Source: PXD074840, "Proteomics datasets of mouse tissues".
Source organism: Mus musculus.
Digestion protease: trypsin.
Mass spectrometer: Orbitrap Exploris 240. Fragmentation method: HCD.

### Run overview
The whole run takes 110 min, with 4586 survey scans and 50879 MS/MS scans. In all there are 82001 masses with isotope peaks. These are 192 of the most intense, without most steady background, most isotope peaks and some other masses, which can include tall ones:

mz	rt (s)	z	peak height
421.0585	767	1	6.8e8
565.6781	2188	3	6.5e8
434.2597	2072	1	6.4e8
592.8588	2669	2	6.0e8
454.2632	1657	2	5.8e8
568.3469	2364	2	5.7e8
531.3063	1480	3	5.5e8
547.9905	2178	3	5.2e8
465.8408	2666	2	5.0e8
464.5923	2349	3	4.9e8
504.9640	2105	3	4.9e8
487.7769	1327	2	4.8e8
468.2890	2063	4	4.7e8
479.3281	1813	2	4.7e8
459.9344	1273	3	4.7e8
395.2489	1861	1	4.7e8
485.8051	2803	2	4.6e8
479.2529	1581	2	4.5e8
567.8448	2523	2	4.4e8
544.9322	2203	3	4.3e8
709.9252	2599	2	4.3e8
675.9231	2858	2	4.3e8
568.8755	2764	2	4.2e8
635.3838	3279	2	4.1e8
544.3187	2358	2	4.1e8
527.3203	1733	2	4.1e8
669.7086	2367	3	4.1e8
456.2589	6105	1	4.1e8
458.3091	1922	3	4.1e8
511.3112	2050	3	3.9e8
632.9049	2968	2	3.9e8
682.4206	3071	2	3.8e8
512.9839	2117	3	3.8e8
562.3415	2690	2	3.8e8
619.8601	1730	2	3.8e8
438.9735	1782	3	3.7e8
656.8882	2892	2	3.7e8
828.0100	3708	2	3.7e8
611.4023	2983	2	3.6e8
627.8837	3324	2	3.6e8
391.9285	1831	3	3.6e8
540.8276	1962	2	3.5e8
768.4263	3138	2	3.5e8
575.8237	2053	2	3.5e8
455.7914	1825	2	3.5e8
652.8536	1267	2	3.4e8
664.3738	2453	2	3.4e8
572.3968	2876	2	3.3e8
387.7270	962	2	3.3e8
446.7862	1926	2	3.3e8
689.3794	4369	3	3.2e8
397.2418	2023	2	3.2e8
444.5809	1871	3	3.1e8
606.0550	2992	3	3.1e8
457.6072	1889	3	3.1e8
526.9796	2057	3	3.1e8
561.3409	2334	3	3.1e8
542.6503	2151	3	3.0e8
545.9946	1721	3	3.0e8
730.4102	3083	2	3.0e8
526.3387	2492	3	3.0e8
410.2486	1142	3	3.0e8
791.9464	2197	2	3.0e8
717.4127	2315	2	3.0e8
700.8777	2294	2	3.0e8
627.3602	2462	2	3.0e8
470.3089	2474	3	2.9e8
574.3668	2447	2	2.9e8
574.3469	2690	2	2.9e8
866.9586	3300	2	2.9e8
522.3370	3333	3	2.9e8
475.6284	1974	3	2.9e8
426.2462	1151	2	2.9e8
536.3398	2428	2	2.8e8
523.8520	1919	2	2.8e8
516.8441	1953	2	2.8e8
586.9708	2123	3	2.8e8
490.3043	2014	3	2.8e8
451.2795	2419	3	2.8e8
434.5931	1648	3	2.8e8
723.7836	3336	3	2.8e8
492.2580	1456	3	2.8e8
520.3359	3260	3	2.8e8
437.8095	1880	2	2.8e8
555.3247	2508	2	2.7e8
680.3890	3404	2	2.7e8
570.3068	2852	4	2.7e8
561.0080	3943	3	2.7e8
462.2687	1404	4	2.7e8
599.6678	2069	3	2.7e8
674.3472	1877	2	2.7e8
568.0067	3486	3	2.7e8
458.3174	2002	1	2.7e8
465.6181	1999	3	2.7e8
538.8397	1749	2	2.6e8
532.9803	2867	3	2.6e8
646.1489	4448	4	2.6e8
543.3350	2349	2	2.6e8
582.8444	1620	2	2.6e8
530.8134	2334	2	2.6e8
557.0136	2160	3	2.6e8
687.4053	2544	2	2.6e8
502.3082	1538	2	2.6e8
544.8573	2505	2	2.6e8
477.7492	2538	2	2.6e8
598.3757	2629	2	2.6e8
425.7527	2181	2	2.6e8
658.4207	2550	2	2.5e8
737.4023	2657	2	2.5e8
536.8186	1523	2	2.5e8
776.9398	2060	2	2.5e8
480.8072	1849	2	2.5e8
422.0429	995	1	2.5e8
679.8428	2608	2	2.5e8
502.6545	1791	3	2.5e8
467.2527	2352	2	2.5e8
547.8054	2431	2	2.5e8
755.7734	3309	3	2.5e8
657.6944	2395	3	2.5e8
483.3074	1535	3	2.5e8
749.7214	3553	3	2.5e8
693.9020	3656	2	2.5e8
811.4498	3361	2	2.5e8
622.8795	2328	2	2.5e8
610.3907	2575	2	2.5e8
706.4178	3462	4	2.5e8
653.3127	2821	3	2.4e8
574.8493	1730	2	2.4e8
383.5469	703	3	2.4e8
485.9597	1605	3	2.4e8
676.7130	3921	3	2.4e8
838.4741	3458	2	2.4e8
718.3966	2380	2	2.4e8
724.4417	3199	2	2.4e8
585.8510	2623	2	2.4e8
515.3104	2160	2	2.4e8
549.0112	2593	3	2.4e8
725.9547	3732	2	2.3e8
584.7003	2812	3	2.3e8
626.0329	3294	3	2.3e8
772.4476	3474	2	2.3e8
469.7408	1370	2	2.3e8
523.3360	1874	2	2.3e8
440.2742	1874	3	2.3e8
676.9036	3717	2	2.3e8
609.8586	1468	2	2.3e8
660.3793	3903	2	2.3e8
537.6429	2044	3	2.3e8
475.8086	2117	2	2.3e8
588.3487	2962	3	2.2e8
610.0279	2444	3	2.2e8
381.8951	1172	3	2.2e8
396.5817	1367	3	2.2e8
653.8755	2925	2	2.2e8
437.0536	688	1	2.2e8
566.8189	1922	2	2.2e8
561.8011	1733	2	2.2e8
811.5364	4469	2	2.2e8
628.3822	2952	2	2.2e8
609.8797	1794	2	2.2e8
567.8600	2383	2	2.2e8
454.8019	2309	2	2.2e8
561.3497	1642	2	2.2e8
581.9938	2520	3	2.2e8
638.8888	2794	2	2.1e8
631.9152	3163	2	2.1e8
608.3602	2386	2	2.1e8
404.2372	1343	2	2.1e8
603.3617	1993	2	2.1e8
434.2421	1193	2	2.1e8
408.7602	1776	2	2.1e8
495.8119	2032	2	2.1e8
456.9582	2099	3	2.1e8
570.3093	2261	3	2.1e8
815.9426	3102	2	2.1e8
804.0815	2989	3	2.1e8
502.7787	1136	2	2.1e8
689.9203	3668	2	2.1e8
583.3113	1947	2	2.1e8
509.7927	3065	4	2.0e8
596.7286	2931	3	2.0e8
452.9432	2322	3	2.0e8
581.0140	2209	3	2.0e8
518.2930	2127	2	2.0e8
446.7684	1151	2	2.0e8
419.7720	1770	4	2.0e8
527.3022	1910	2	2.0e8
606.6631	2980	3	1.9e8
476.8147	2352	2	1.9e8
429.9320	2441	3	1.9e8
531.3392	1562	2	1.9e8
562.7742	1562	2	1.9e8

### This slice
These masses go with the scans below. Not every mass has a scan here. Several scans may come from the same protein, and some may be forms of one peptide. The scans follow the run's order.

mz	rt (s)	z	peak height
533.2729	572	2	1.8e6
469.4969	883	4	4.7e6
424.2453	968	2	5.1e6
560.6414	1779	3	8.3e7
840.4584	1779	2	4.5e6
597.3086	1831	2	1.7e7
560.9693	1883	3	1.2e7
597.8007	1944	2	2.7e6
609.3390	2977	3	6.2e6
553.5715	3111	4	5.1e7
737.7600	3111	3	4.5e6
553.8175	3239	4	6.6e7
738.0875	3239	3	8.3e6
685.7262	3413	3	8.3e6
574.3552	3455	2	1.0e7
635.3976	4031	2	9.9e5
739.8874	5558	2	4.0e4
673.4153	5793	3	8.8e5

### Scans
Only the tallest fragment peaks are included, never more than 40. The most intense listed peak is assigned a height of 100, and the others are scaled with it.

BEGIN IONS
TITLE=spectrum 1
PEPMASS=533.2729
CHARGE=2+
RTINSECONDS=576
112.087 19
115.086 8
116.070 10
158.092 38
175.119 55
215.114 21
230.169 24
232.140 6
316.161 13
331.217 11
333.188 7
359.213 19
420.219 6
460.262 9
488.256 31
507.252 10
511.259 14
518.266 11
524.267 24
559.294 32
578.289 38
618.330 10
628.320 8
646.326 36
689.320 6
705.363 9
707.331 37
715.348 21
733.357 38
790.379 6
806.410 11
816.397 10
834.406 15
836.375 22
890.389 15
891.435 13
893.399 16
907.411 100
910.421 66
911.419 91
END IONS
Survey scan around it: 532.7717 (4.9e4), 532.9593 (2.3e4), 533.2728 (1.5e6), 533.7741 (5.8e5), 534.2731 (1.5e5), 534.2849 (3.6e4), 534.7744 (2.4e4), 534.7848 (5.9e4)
Peak identities: 112.087 (Imm-R-NH3); 158.092 (y1-NH3+); 175.119 (y1+); 215.114 (y2-NH3+); 230.169 (tag ion); 232.140 (y2+); 316.161 (y3-NH3+); 331.217 (a1+); 333.188 (y3+); 359.213 (b1+); 420.219 (y4+); 460.262 (a2+); 488.256 (b2+); 507.252 (y5+); 524.267 (p-H2O++); 559.294 (b3+); 578.289 (y6+); 618.330 (a4+); 628.320 (b4-H2O+); 646.326 (b4+); 689.320 (y7-H2O+); 705.363 (a5+); 707.331 (y7+); 715.348 (b5-H2O+); 733.357 (b5+); 806.410 (a6+); 816.397 (b6-H2O+); 834.406 (b6+); 891.435 (b7+)
Peptide candidates: {"[+229.1629]-EEASSTGR": "99%"}

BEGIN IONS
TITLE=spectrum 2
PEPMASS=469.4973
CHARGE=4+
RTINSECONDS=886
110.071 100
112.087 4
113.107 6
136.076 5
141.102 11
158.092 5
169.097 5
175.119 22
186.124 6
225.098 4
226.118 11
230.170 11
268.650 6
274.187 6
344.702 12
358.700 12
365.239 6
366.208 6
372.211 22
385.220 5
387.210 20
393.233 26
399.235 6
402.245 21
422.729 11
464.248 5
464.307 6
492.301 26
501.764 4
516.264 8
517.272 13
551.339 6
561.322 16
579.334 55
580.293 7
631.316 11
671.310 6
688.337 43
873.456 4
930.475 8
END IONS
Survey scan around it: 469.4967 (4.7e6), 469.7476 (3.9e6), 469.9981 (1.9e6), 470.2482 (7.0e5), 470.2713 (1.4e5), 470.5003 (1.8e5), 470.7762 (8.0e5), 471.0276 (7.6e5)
Peak identities: nothing assigned
Peptide candidates: no reliable match

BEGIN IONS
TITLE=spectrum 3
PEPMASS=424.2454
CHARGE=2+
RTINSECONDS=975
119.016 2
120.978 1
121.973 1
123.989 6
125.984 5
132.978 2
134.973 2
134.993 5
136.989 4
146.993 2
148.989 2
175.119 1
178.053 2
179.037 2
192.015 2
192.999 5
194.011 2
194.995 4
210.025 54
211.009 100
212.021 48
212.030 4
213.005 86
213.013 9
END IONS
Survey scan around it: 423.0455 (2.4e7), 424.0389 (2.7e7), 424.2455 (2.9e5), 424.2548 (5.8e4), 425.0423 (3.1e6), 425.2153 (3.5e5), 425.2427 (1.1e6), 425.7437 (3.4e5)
Peak identities: nothing assigned
Peptide candidates: unidentified

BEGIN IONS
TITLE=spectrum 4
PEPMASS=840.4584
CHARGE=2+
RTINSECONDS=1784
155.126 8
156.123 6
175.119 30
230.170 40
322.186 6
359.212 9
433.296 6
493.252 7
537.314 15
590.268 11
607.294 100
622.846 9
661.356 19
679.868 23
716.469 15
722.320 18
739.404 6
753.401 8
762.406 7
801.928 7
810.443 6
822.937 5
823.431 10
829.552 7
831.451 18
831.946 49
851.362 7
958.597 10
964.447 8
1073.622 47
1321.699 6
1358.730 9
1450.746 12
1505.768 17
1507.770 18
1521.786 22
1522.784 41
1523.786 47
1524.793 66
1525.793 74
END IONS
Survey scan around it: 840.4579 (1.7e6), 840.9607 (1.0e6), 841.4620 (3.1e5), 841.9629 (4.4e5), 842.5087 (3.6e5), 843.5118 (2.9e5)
Peak identities: 175.119 (y1+); 230.170 (tag ion); 322.186 (y2+); 359.212 (b1+); 493.252 (y4+); 537.314 (b5++); 590.268 (y5-NH3+); 607.294 (y5+); 622.846 (b7++); 661.356 (y9++); 679.868 (b8++); 716.469 (b2+); 722.320 (y6+); 753.401 (b9++); 829.552 (b3+); 831.451 (p-H2O++); 831.946 (p-NH3++); 851.362 (y7+); 958.597 (b4+); 964.447 (y8+); 1073.622 (b5+); 1321.699 (y9+); 1358.730 (b8+)
Peptide candidates: {"[+229.1629]-EK[+229.1629]IEDNGNFR": "99%"}

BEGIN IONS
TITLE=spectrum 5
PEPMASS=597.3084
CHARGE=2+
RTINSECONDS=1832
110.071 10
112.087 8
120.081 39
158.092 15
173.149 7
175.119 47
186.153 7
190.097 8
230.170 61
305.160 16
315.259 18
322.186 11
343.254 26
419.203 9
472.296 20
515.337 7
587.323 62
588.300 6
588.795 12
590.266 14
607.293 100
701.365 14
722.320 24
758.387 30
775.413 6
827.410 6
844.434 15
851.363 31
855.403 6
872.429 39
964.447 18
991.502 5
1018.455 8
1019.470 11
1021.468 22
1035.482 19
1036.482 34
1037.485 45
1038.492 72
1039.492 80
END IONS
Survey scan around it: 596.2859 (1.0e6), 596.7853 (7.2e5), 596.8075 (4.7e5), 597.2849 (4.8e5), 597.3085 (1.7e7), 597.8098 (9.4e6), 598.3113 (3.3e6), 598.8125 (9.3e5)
Relative to scan 4, the neutral mass is about 486.30 Da lighter. Recurring here: scan 4's y1+, y2+, y5+, y6+ and y7+. Shifted by that mass: scan 4's b3+ to 343.254 (b1+ here), b4+ to 472.296 (b2+ here), b5+ to 587.323 (b3+ here), b8+ to 872.429 (b6+ here).
Peak identities: 112.087 (Imm-R-NH3); 120.081 (Imm-F); 158.092 (y1-NH3+); 175.119 (y1+); 230.170 (tag ion); 305.160 (y2-NH3+); 315.259 (a1+); 322.186 (y2+); 343.254 (b1+); 419.203 (y3-NH3+); 472.296 (b2+); 587.323 (b3+); 588.300 (p-H2O++); 588.795 (p-NH3++); 590.266 (y5-NH3+); 607.293 (y5+); 701.365 (b4+); 722.320 (y6+); 758.387 (b5+); 844.434 (a6+); 851.363 (y7+); 855.403 (b6-NH3+); 872.429 (b6+)
Peptide candidates: {"[+229.1629]-IEDNGNFR": "99%"}

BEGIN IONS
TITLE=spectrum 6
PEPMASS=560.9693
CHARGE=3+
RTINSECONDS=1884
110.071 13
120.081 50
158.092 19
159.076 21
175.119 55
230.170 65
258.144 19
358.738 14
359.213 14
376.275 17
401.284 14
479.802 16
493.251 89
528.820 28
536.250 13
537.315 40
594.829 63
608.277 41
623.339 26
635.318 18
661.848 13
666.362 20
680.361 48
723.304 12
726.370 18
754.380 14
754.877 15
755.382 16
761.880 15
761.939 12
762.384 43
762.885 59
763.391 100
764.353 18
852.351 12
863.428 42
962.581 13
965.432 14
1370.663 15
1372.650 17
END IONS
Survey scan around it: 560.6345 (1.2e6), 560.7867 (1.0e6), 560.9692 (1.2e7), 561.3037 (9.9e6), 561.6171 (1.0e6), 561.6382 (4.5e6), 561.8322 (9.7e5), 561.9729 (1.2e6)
Compared with scan 4, this peptide measures about 0.98 Da heavier. Recurring here: that scan's b1+, b5++, y1+ and y4+. Moved by the same mass, divided by the ion's charge: that scan's b7++ to 623.339, b8++ to 680.361, y5+ to 608.277, y6+ to 723.304, y7+ to 852.351.
Peak identities: 120.081 (Imm-F); 158.092 (y1-NH3+); 175.119 (y1+); 230.170 (tag ion); 358.738 (b2++); 359.213 (b1+); 479.802 (b4++); 493.251 (y4+); 537.315 (b5++); 594.829 (b6++); 608.277 (y5+); 623.339 (b7++); 661.848 (y9++); 680.361 (b8++); 723.304 (y6+); 852.351 (y7+); 965.432 (y8+)
Peptide candidates: {"[+229.1629]-EK[+229.1629]IEDN[+0.9840]GNFR": "99%"}

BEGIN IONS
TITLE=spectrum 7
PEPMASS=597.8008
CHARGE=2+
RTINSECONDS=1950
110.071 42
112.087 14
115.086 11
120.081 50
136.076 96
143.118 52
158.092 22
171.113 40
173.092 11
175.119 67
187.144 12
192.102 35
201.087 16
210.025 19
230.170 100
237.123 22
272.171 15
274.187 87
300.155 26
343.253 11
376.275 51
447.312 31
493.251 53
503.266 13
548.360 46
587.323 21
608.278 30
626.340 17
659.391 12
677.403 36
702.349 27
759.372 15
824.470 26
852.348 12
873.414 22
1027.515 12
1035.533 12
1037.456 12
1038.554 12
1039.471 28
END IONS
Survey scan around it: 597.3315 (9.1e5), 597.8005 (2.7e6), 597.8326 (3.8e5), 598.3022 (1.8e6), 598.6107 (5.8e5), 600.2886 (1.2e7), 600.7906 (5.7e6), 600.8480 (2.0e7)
Relative to scan 5, the neutral mass is about 0.98 Da heavier. The peaks in common include that scan's b1+, b3+ and y1+. Moved by the same mass: scan 5's b4+ to 702.349, b5+ to 759.372, b6+ to 873.414, y5+ to 608.278, y7+ to 852.348.
Peak identities: 112.087 (Imm-R-NH3); 120.081 (Imm-F); 158.092 (y1-NH3+); 175.119 (y1+); 230.170 (tag ion); 343.253 (b1+); 493.251 (y4+); 587.323 (b3+); 608.278 (y5+); 702.349 (b4+); 759.372 (b5+); 852.348 (y7+); 873.414 (b6+)
Peptide candidates: {"[+229.1629]-IEDN[+0.9840]GNFR": "99%"}

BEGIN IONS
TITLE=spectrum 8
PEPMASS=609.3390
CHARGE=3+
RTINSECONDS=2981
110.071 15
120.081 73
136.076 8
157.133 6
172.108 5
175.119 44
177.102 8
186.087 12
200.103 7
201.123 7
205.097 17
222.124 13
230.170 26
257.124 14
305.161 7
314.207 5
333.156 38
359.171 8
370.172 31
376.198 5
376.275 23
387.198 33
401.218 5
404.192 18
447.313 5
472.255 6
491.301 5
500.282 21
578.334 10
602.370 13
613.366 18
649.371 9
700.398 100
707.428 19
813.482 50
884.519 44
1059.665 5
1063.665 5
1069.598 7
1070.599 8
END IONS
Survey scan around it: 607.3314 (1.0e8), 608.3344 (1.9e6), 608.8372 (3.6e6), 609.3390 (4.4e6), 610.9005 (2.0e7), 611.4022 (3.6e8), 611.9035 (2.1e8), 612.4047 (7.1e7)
Peak identities: 110.071 (Imm-H); 230.170 (tag ion); 376.275 (y1+); 491.301 (y2+); 578.334 (y3+); 649.371 (y4+)
Peptide candidates: {"INGEWHTIILASDK[+229.1629]": "65%"}

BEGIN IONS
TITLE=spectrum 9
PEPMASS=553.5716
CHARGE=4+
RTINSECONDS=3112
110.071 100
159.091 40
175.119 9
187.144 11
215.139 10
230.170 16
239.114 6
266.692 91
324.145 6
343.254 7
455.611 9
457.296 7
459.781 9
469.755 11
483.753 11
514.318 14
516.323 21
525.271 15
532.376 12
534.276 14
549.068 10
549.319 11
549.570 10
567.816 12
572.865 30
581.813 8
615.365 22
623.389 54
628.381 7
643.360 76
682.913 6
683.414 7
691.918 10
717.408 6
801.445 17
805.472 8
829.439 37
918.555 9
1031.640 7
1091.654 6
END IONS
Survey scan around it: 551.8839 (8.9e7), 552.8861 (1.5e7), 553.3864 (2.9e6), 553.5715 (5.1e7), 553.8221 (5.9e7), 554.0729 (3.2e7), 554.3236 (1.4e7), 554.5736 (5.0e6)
Peak identities: 110.071 (Imm-H); 159.091 (Imm-W); 175.119 (y1+); 187.144 (int. TI-CO); 215.139 (int. TI); 230.170 (tag ion); 239.114 (int. HT); 266.692 (y2++); 324.145 (int. WH); 343.254 (b1+); 457.296 (b2+); 459.781 (y6++); 483.753 (b6++); 514.318 (b3+); 516.323 (y7++); 525.271 (b7-H2O++); 532.376 (y2+); 534.276 (b7++); 549.068 (p-H2O++++); 549.319 (p-NH3++++); 549.570 (p-NH3++++ 13C); 572.865 (y8++); 581.813 (b8-H2O++); 615.365 (a4+); 623.389 (y9++); 643.360 (b4+); 682.913 (y10-H2O++); 683.414 (y10-H2O++ 13C); 691.918 (y10++); 717.408 (y4-NH3+); 801.445 (a5+); 805.472 (y5+); 829.439 (b5+); 918.555 (y6+); 1031.640 (y7+)
Peptide candidates: {"[+229.1629]-INGEWHTIILASDK[+229.1629]R": "99%"}

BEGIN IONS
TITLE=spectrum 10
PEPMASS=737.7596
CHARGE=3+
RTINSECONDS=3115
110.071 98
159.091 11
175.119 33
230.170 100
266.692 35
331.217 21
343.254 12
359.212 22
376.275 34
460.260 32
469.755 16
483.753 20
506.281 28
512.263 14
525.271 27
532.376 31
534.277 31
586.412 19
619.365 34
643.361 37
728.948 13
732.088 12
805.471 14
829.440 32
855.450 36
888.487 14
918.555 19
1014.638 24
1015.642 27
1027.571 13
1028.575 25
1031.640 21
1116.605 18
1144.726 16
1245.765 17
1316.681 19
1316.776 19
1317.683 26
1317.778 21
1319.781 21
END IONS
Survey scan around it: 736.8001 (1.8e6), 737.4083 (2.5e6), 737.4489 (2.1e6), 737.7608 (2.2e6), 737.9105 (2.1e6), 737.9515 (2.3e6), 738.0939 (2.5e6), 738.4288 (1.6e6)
Same neutral mass as scan 9, at another charge and at about the same time. Recurring here: that scan's b6++, b7++, y1+, y2+, y2++, y5+, y6+ and y7+.
Peak identities: 110.071 (Imm-H); 159.091 (Imm-W); 175.119 (y1+); 230.170 (tag ion); 266.692 (y2++); 343.254 (b1+); 483.753 (b6++); 525.271 (b7-H2O++); 532.376 (y2+); 534.277 (b7++); 643.361 (b4+); 732.088 (p-NH3+++); 805.471 (y5+); 829.440 (b5+); 918.555 (y6+); 1031.640 (y7+); 1144.726 (y8+); 1245.765 (y9+)
Peptide candidates: {"[+229.1629]-INGEWHTIILASDK[+229.1629]R": "99%"}

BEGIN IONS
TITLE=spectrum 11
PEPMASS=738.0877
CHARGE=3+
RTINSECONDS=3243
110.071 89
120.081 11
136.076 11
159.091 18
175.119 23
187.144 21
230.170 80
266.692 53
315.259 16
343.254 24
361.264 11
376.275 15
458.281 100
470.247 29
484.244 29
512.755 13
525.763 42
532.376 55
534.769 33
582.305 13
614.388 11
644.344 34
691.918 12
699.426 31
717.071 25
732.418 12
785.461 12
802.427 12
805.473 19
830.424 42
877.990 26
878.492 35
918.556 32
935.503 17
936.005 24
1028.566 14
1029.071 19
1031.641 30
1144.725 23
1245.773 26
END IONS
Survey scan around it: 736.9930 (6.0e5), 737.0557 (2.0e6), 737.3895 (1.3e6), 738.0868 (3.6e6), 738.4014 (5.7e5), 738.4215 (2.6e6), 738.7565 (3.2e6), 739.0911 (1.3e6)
Relative to scan 9, the neutral mass is about 0.98 Da heavier. Shared peaks include scan 9's b1+, y1+, y2+, y2++, y5+, y6+, y7+ and y10++. Shifted by that mass, divided by the ion's charge: that scan's b2+ to 458.281, b4+ to 644.344, b5+ to 830.424, b6++ to 484.244, b7++ to 534.769.
Peak identities: 110.071 (Imm-H); 159.091 (Imm-W); 175.119 (y1+); 230.170 (tag ion); 266.692 (y2++); 315.259 (a1+); 343.254 (b1+); 458.281 (b2+); 484.244 (b6++); 525.763 (b7-H2O++); 532.376 (y2+); 534.769 (b7++); 582.305 (b8-H2O++); 614.388 (y9-H2O++); 644.344 (b4+); 691.918 (y10++); 732.418 (p-NH3+++); 802.427 (a5+); 805.473 (y5+); 830.424 (b5+); 877.990 (y13++); 878.492 (y13++ 13C); 918.556 (y6+); 935.503 (y14++); 936.005 (y14++ 13C); 1031.641 (y7+); 1144.725 (y8+); 1245.773 (y9+)
Peptide candidates: {"[+229.1629]-IN[+0.9840]GEWHTIILASDK[+229.1629]R": "99%"}

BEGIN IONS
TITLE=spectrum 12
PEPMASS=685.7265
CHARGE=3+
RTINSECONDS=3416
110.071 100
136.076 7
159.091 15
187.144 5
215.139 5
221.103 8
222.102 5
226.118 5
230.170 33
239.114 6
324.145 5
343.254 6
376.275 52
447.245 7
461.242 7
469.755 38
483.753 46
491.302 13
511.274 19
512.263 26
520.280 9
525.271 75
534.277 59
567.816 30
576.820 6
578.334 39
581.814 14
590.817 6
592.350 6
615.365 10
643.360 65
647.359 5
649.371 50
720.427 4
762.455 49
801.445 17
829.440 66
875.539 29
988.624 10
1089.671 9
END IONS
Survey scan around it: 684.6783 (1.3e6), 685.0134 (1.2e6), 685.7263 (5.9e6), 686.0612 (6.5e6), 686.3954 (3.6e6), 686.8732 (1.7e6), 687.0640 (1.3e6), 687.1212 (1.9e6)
Compared with scan 10, this peptide measures about 156.10 Da lighter. The peaks in common include scan 10's b1+, b4+, b5+, b6++ and b7++. Shifted by that mass: that scan's y2+ to 376.275 (y1+ here), y5+ to 649.371 (y4+ here), y6+ to 762.455 (y5+ here), y7+ to 875.539 (y6+ here), y8+ to 988.624 (y7+ here).
Peak identities: 110.071 (Imm-H); 159.091 (Imm-W); 187.144 (int. TI-CO); 215.139 (int. TI); 221.103 (int. HT-H2O); 230.170 (tag ion); 239.114 (int. HT); 324.145 (int. WH); 343.254 (b1+); 376.275 (y1+); 483.753 (b6++); 491.302 (y2+); 525.271 (b7-H2O++); 534.277 (b7++); 578.334 (y3+); 581.814 (b8-H2O++); 590.817 (b8++); 615.365 (a4+); 643.360 (b4+); 647.359 (b9++); 649.371 (y4+); 762.455 (y5+); 801.445 (a5+); 829.440 (b5+); 875.539 (y6+); 988.624 (y7+); 1089.671 (y8+)
Peptide candidates: {"[+229.1629]-INGEWHTIILASDK[+229.1629]": "99%"}

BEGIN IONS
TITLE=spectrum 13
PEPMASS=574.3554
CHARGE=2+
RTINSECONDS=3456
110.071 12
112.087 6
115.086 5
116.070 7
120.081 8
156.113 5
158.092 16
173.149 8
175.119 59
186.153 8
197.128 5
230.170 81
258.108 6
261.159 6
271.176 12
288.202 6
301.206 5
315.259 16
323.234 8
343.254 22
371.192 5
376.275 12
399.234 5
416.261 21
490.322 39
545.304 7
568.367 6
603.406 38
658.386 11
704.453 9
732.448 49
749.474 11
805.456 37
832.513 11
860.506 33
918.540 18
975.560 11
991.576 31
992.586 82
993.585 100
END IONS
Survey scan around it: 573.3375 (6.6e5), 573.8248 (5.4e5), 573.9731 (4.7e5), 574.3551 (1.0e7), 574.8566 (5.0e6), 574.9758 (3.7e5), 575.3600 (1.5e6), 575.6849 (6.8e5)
Peak identities: 112.087 (Imm-R-NH3); 120.081 (Imm-F); 158.092 (y1-NH3+); 175.119 (y1+); 230.170 (tag ion); 258.108 (int. EQ); 261.159 (int. FL); 271.176 (y2-NH3+); 288.202 (y2+); 315.259 (a1+); 343.254 (b1+); 371.192 (int. LEQ); 399.234 (y3-NH3+); 416.261 (y3+); 490.322 (b2+); 545.304 (y4+); 603.406 (b3+); 658.386 (y5+); 704.453 (a4+); 732.448 (b4+); 805.456 (y6+); 832.513 (a5+); 860.506 (b5+)
Peptide candidates: {"[+229.1629]-LFLEQIR": "99%"}

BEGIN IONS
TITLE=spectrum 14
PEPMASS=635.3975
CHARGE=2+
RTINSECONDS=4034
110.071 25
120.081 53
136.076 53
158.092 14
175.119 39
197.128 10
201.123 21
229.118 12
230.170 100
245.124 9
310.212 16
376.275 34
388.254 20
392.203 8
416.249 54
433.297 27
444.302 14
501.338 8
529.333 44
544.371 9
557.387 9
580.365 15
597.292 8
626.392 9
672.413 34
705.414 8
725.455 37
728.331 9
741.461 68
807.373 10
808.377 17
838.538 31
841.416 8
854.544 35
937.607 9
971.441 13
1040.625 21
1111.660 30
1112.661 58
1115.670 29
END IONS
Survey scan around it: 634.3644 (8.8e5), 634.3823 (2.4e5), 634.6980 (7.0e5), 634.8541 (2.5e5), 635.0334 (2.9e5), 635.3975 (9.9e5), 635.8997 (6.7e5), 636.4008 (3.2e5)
Peak identities: 158.092 (y1-NH3+); 175.119 (y1+); 230.170 (tag ion); 245.124 (y2-NH3+); 310.212 (int. LPV); 388.254 (a1+); 416.249 (b1+); 501.338 (a2+); 529.333 (b2+); 626.392 (b3+); 725.455 (b4+); 741.461 (y7+); 838.538 (b5+); 854.544 (y8+); 937.607 (b6+)
Peptide candidates: {"[+229.1629]-WLPVLVASR": "99%"}

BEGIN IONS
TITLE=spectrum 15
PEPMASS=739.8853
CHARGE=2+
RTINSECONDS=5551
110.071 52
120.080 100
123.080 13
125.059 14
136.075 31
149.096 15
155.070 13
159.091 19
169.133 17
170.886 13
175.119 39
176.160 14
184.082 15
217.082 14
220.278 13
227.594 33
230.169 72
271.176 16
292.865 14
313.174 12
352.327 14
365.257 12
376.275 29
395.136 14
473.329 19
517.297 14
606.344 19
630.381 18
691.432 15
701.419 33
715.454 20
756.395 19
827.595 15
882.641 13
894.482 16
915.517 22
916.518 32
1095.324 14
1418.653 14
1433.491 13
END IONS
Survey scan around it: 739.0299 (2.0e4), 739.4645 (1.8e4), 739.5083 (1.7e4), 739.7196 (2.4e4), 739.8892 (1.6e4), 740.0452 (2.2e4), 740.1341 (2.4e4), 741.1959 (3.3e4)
Peak identities: nothing assigned
Peptide candidates: no confident match

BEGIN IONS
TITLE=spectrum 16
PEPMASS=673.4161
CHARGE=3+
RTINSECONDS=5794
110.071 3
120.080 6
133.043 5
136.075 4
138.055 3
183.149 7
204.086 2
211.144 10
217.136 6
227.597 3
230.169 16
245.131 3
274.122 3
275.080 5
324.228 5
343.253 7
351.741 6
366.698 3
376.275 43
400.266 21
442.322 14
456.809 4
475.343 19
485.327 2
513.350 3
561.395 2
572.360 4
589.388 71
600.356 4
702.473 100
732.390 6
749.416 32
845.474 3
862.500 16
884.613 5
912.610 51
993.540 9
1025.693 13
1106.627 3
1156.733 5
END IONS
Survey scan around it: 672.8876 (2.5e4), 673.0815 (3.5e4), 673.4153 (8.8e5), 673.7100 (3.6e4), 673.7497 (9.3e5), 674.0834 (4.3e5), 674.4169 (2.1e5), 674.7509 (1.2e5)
Peak identities: 120.080 (Imm-F); 133.043 (Imm-C(cam)); 183.149 (int. IP-CO); 211.144 (int. IP); 217.136 (int. LM-CO); 230.169 (tag ion); 245.131 (int. LM); 274.122 (int. LC[+57.0215]); 275.080 (int. C[+57.0215]N); 324.228 (int. IPL); 343.253 (b1+); 366.698 (y4-NH3++); 376.275 (y1+); 442.322 (b2+); 475.343 (y2+); 561.395 (a3+); 572.360 (y3-NH3+); 589.388 (b3+); 702.473 (b4+); 732.390 (y4-NH3+); 749.416 (y4+); 845.474 (y5-NH3+); 862.500 (y5+); 884.613 (a6+); 912.610 (b6+); 993.540 (y6+); 1025.693 (b7+); 1106.627 (y7+); 1156.733 (b8+)
Peptide candidates: {"[+229.1629]-IVFIPLLMLC[+57.0215]NVK[+229.1629]": "99%"}

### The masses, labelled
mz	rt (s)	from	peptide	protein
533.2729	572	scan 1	[+229.1629]-EEASSTGR	Mup11 (or a close relative)
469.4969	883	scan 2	no label	-
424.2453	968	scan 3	no label	-
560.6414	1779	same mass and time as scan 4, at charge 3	[+229.1629]-EK[+229.1629]IEDNGNFR	Mup11 (or a close relative)
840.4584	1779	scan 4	[+229.1629]-EK[+229.1629]IEDNGNFR	Mup11 (or a close relative)
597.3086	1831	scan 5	[+229.1629]-IEDNGNFR	Mup11 (or a close relative)
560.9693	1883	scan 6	[+229.1629]-EK[+229.1629]IEDN[+0.9840]GNFR	Mup11 (or a close relative)
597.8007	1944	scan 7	[+229.1629]-IEDN[+0.9840]GNFR	Mup11 (or a close relative)
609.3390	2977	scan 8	INGEWHTIILASDK[+229.1629] (uncertain)	Mup11 (or a close relative), if the peptide is right
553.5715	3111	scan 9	[+229.1629]-INGEWHTIILASDK[+229.1629]R	Mup11 (or a close relative)
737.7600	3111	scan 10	[+229.1629]-INGEWHTIILASDK[+229.1629]R	Mup11 (or a close relative)
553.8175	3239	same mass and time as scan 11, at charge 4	[+229.1629]-IN[+0.9840]GEWHTIILASDK[+229.1629]R	Mup11 (or a close relative)
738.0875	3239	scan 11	[+229.1629]-IN[+0.9840]GEWHTIILASDK[+229.1629]R	Mup11 (or a close relative)
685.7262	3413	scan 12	[+229.1629]-INGEWHTIILASDK[+229.1629]	Mup11 (or a close relative)
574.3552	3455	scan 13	[+229.1629]-LFLEQIR	a variant or close relative of Mup11
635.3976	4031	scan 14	[+229.1629]-WLPVLVASR	Slc29a1
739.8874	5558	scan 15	no label	-
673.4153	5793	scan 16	[+229.1629]-IVFIPLLMLC[+57.0215]NVK[+229.1629]	Slc29a1

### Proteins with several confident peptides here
- Scans 1, 4, 5, 6, 7, 9, 10, 11, 12 and 13: 6 peptides of Major urinary protein 11 (Mup11, P04938) or of its close relatives. Scan 8 may belong here too.
- Scans 14 and 16: 2 peptides of Equilibrative nucleoside transporter 1 (Slc29a1, Q9JIM1). These scans cover residues 360-381 of its 460 residues.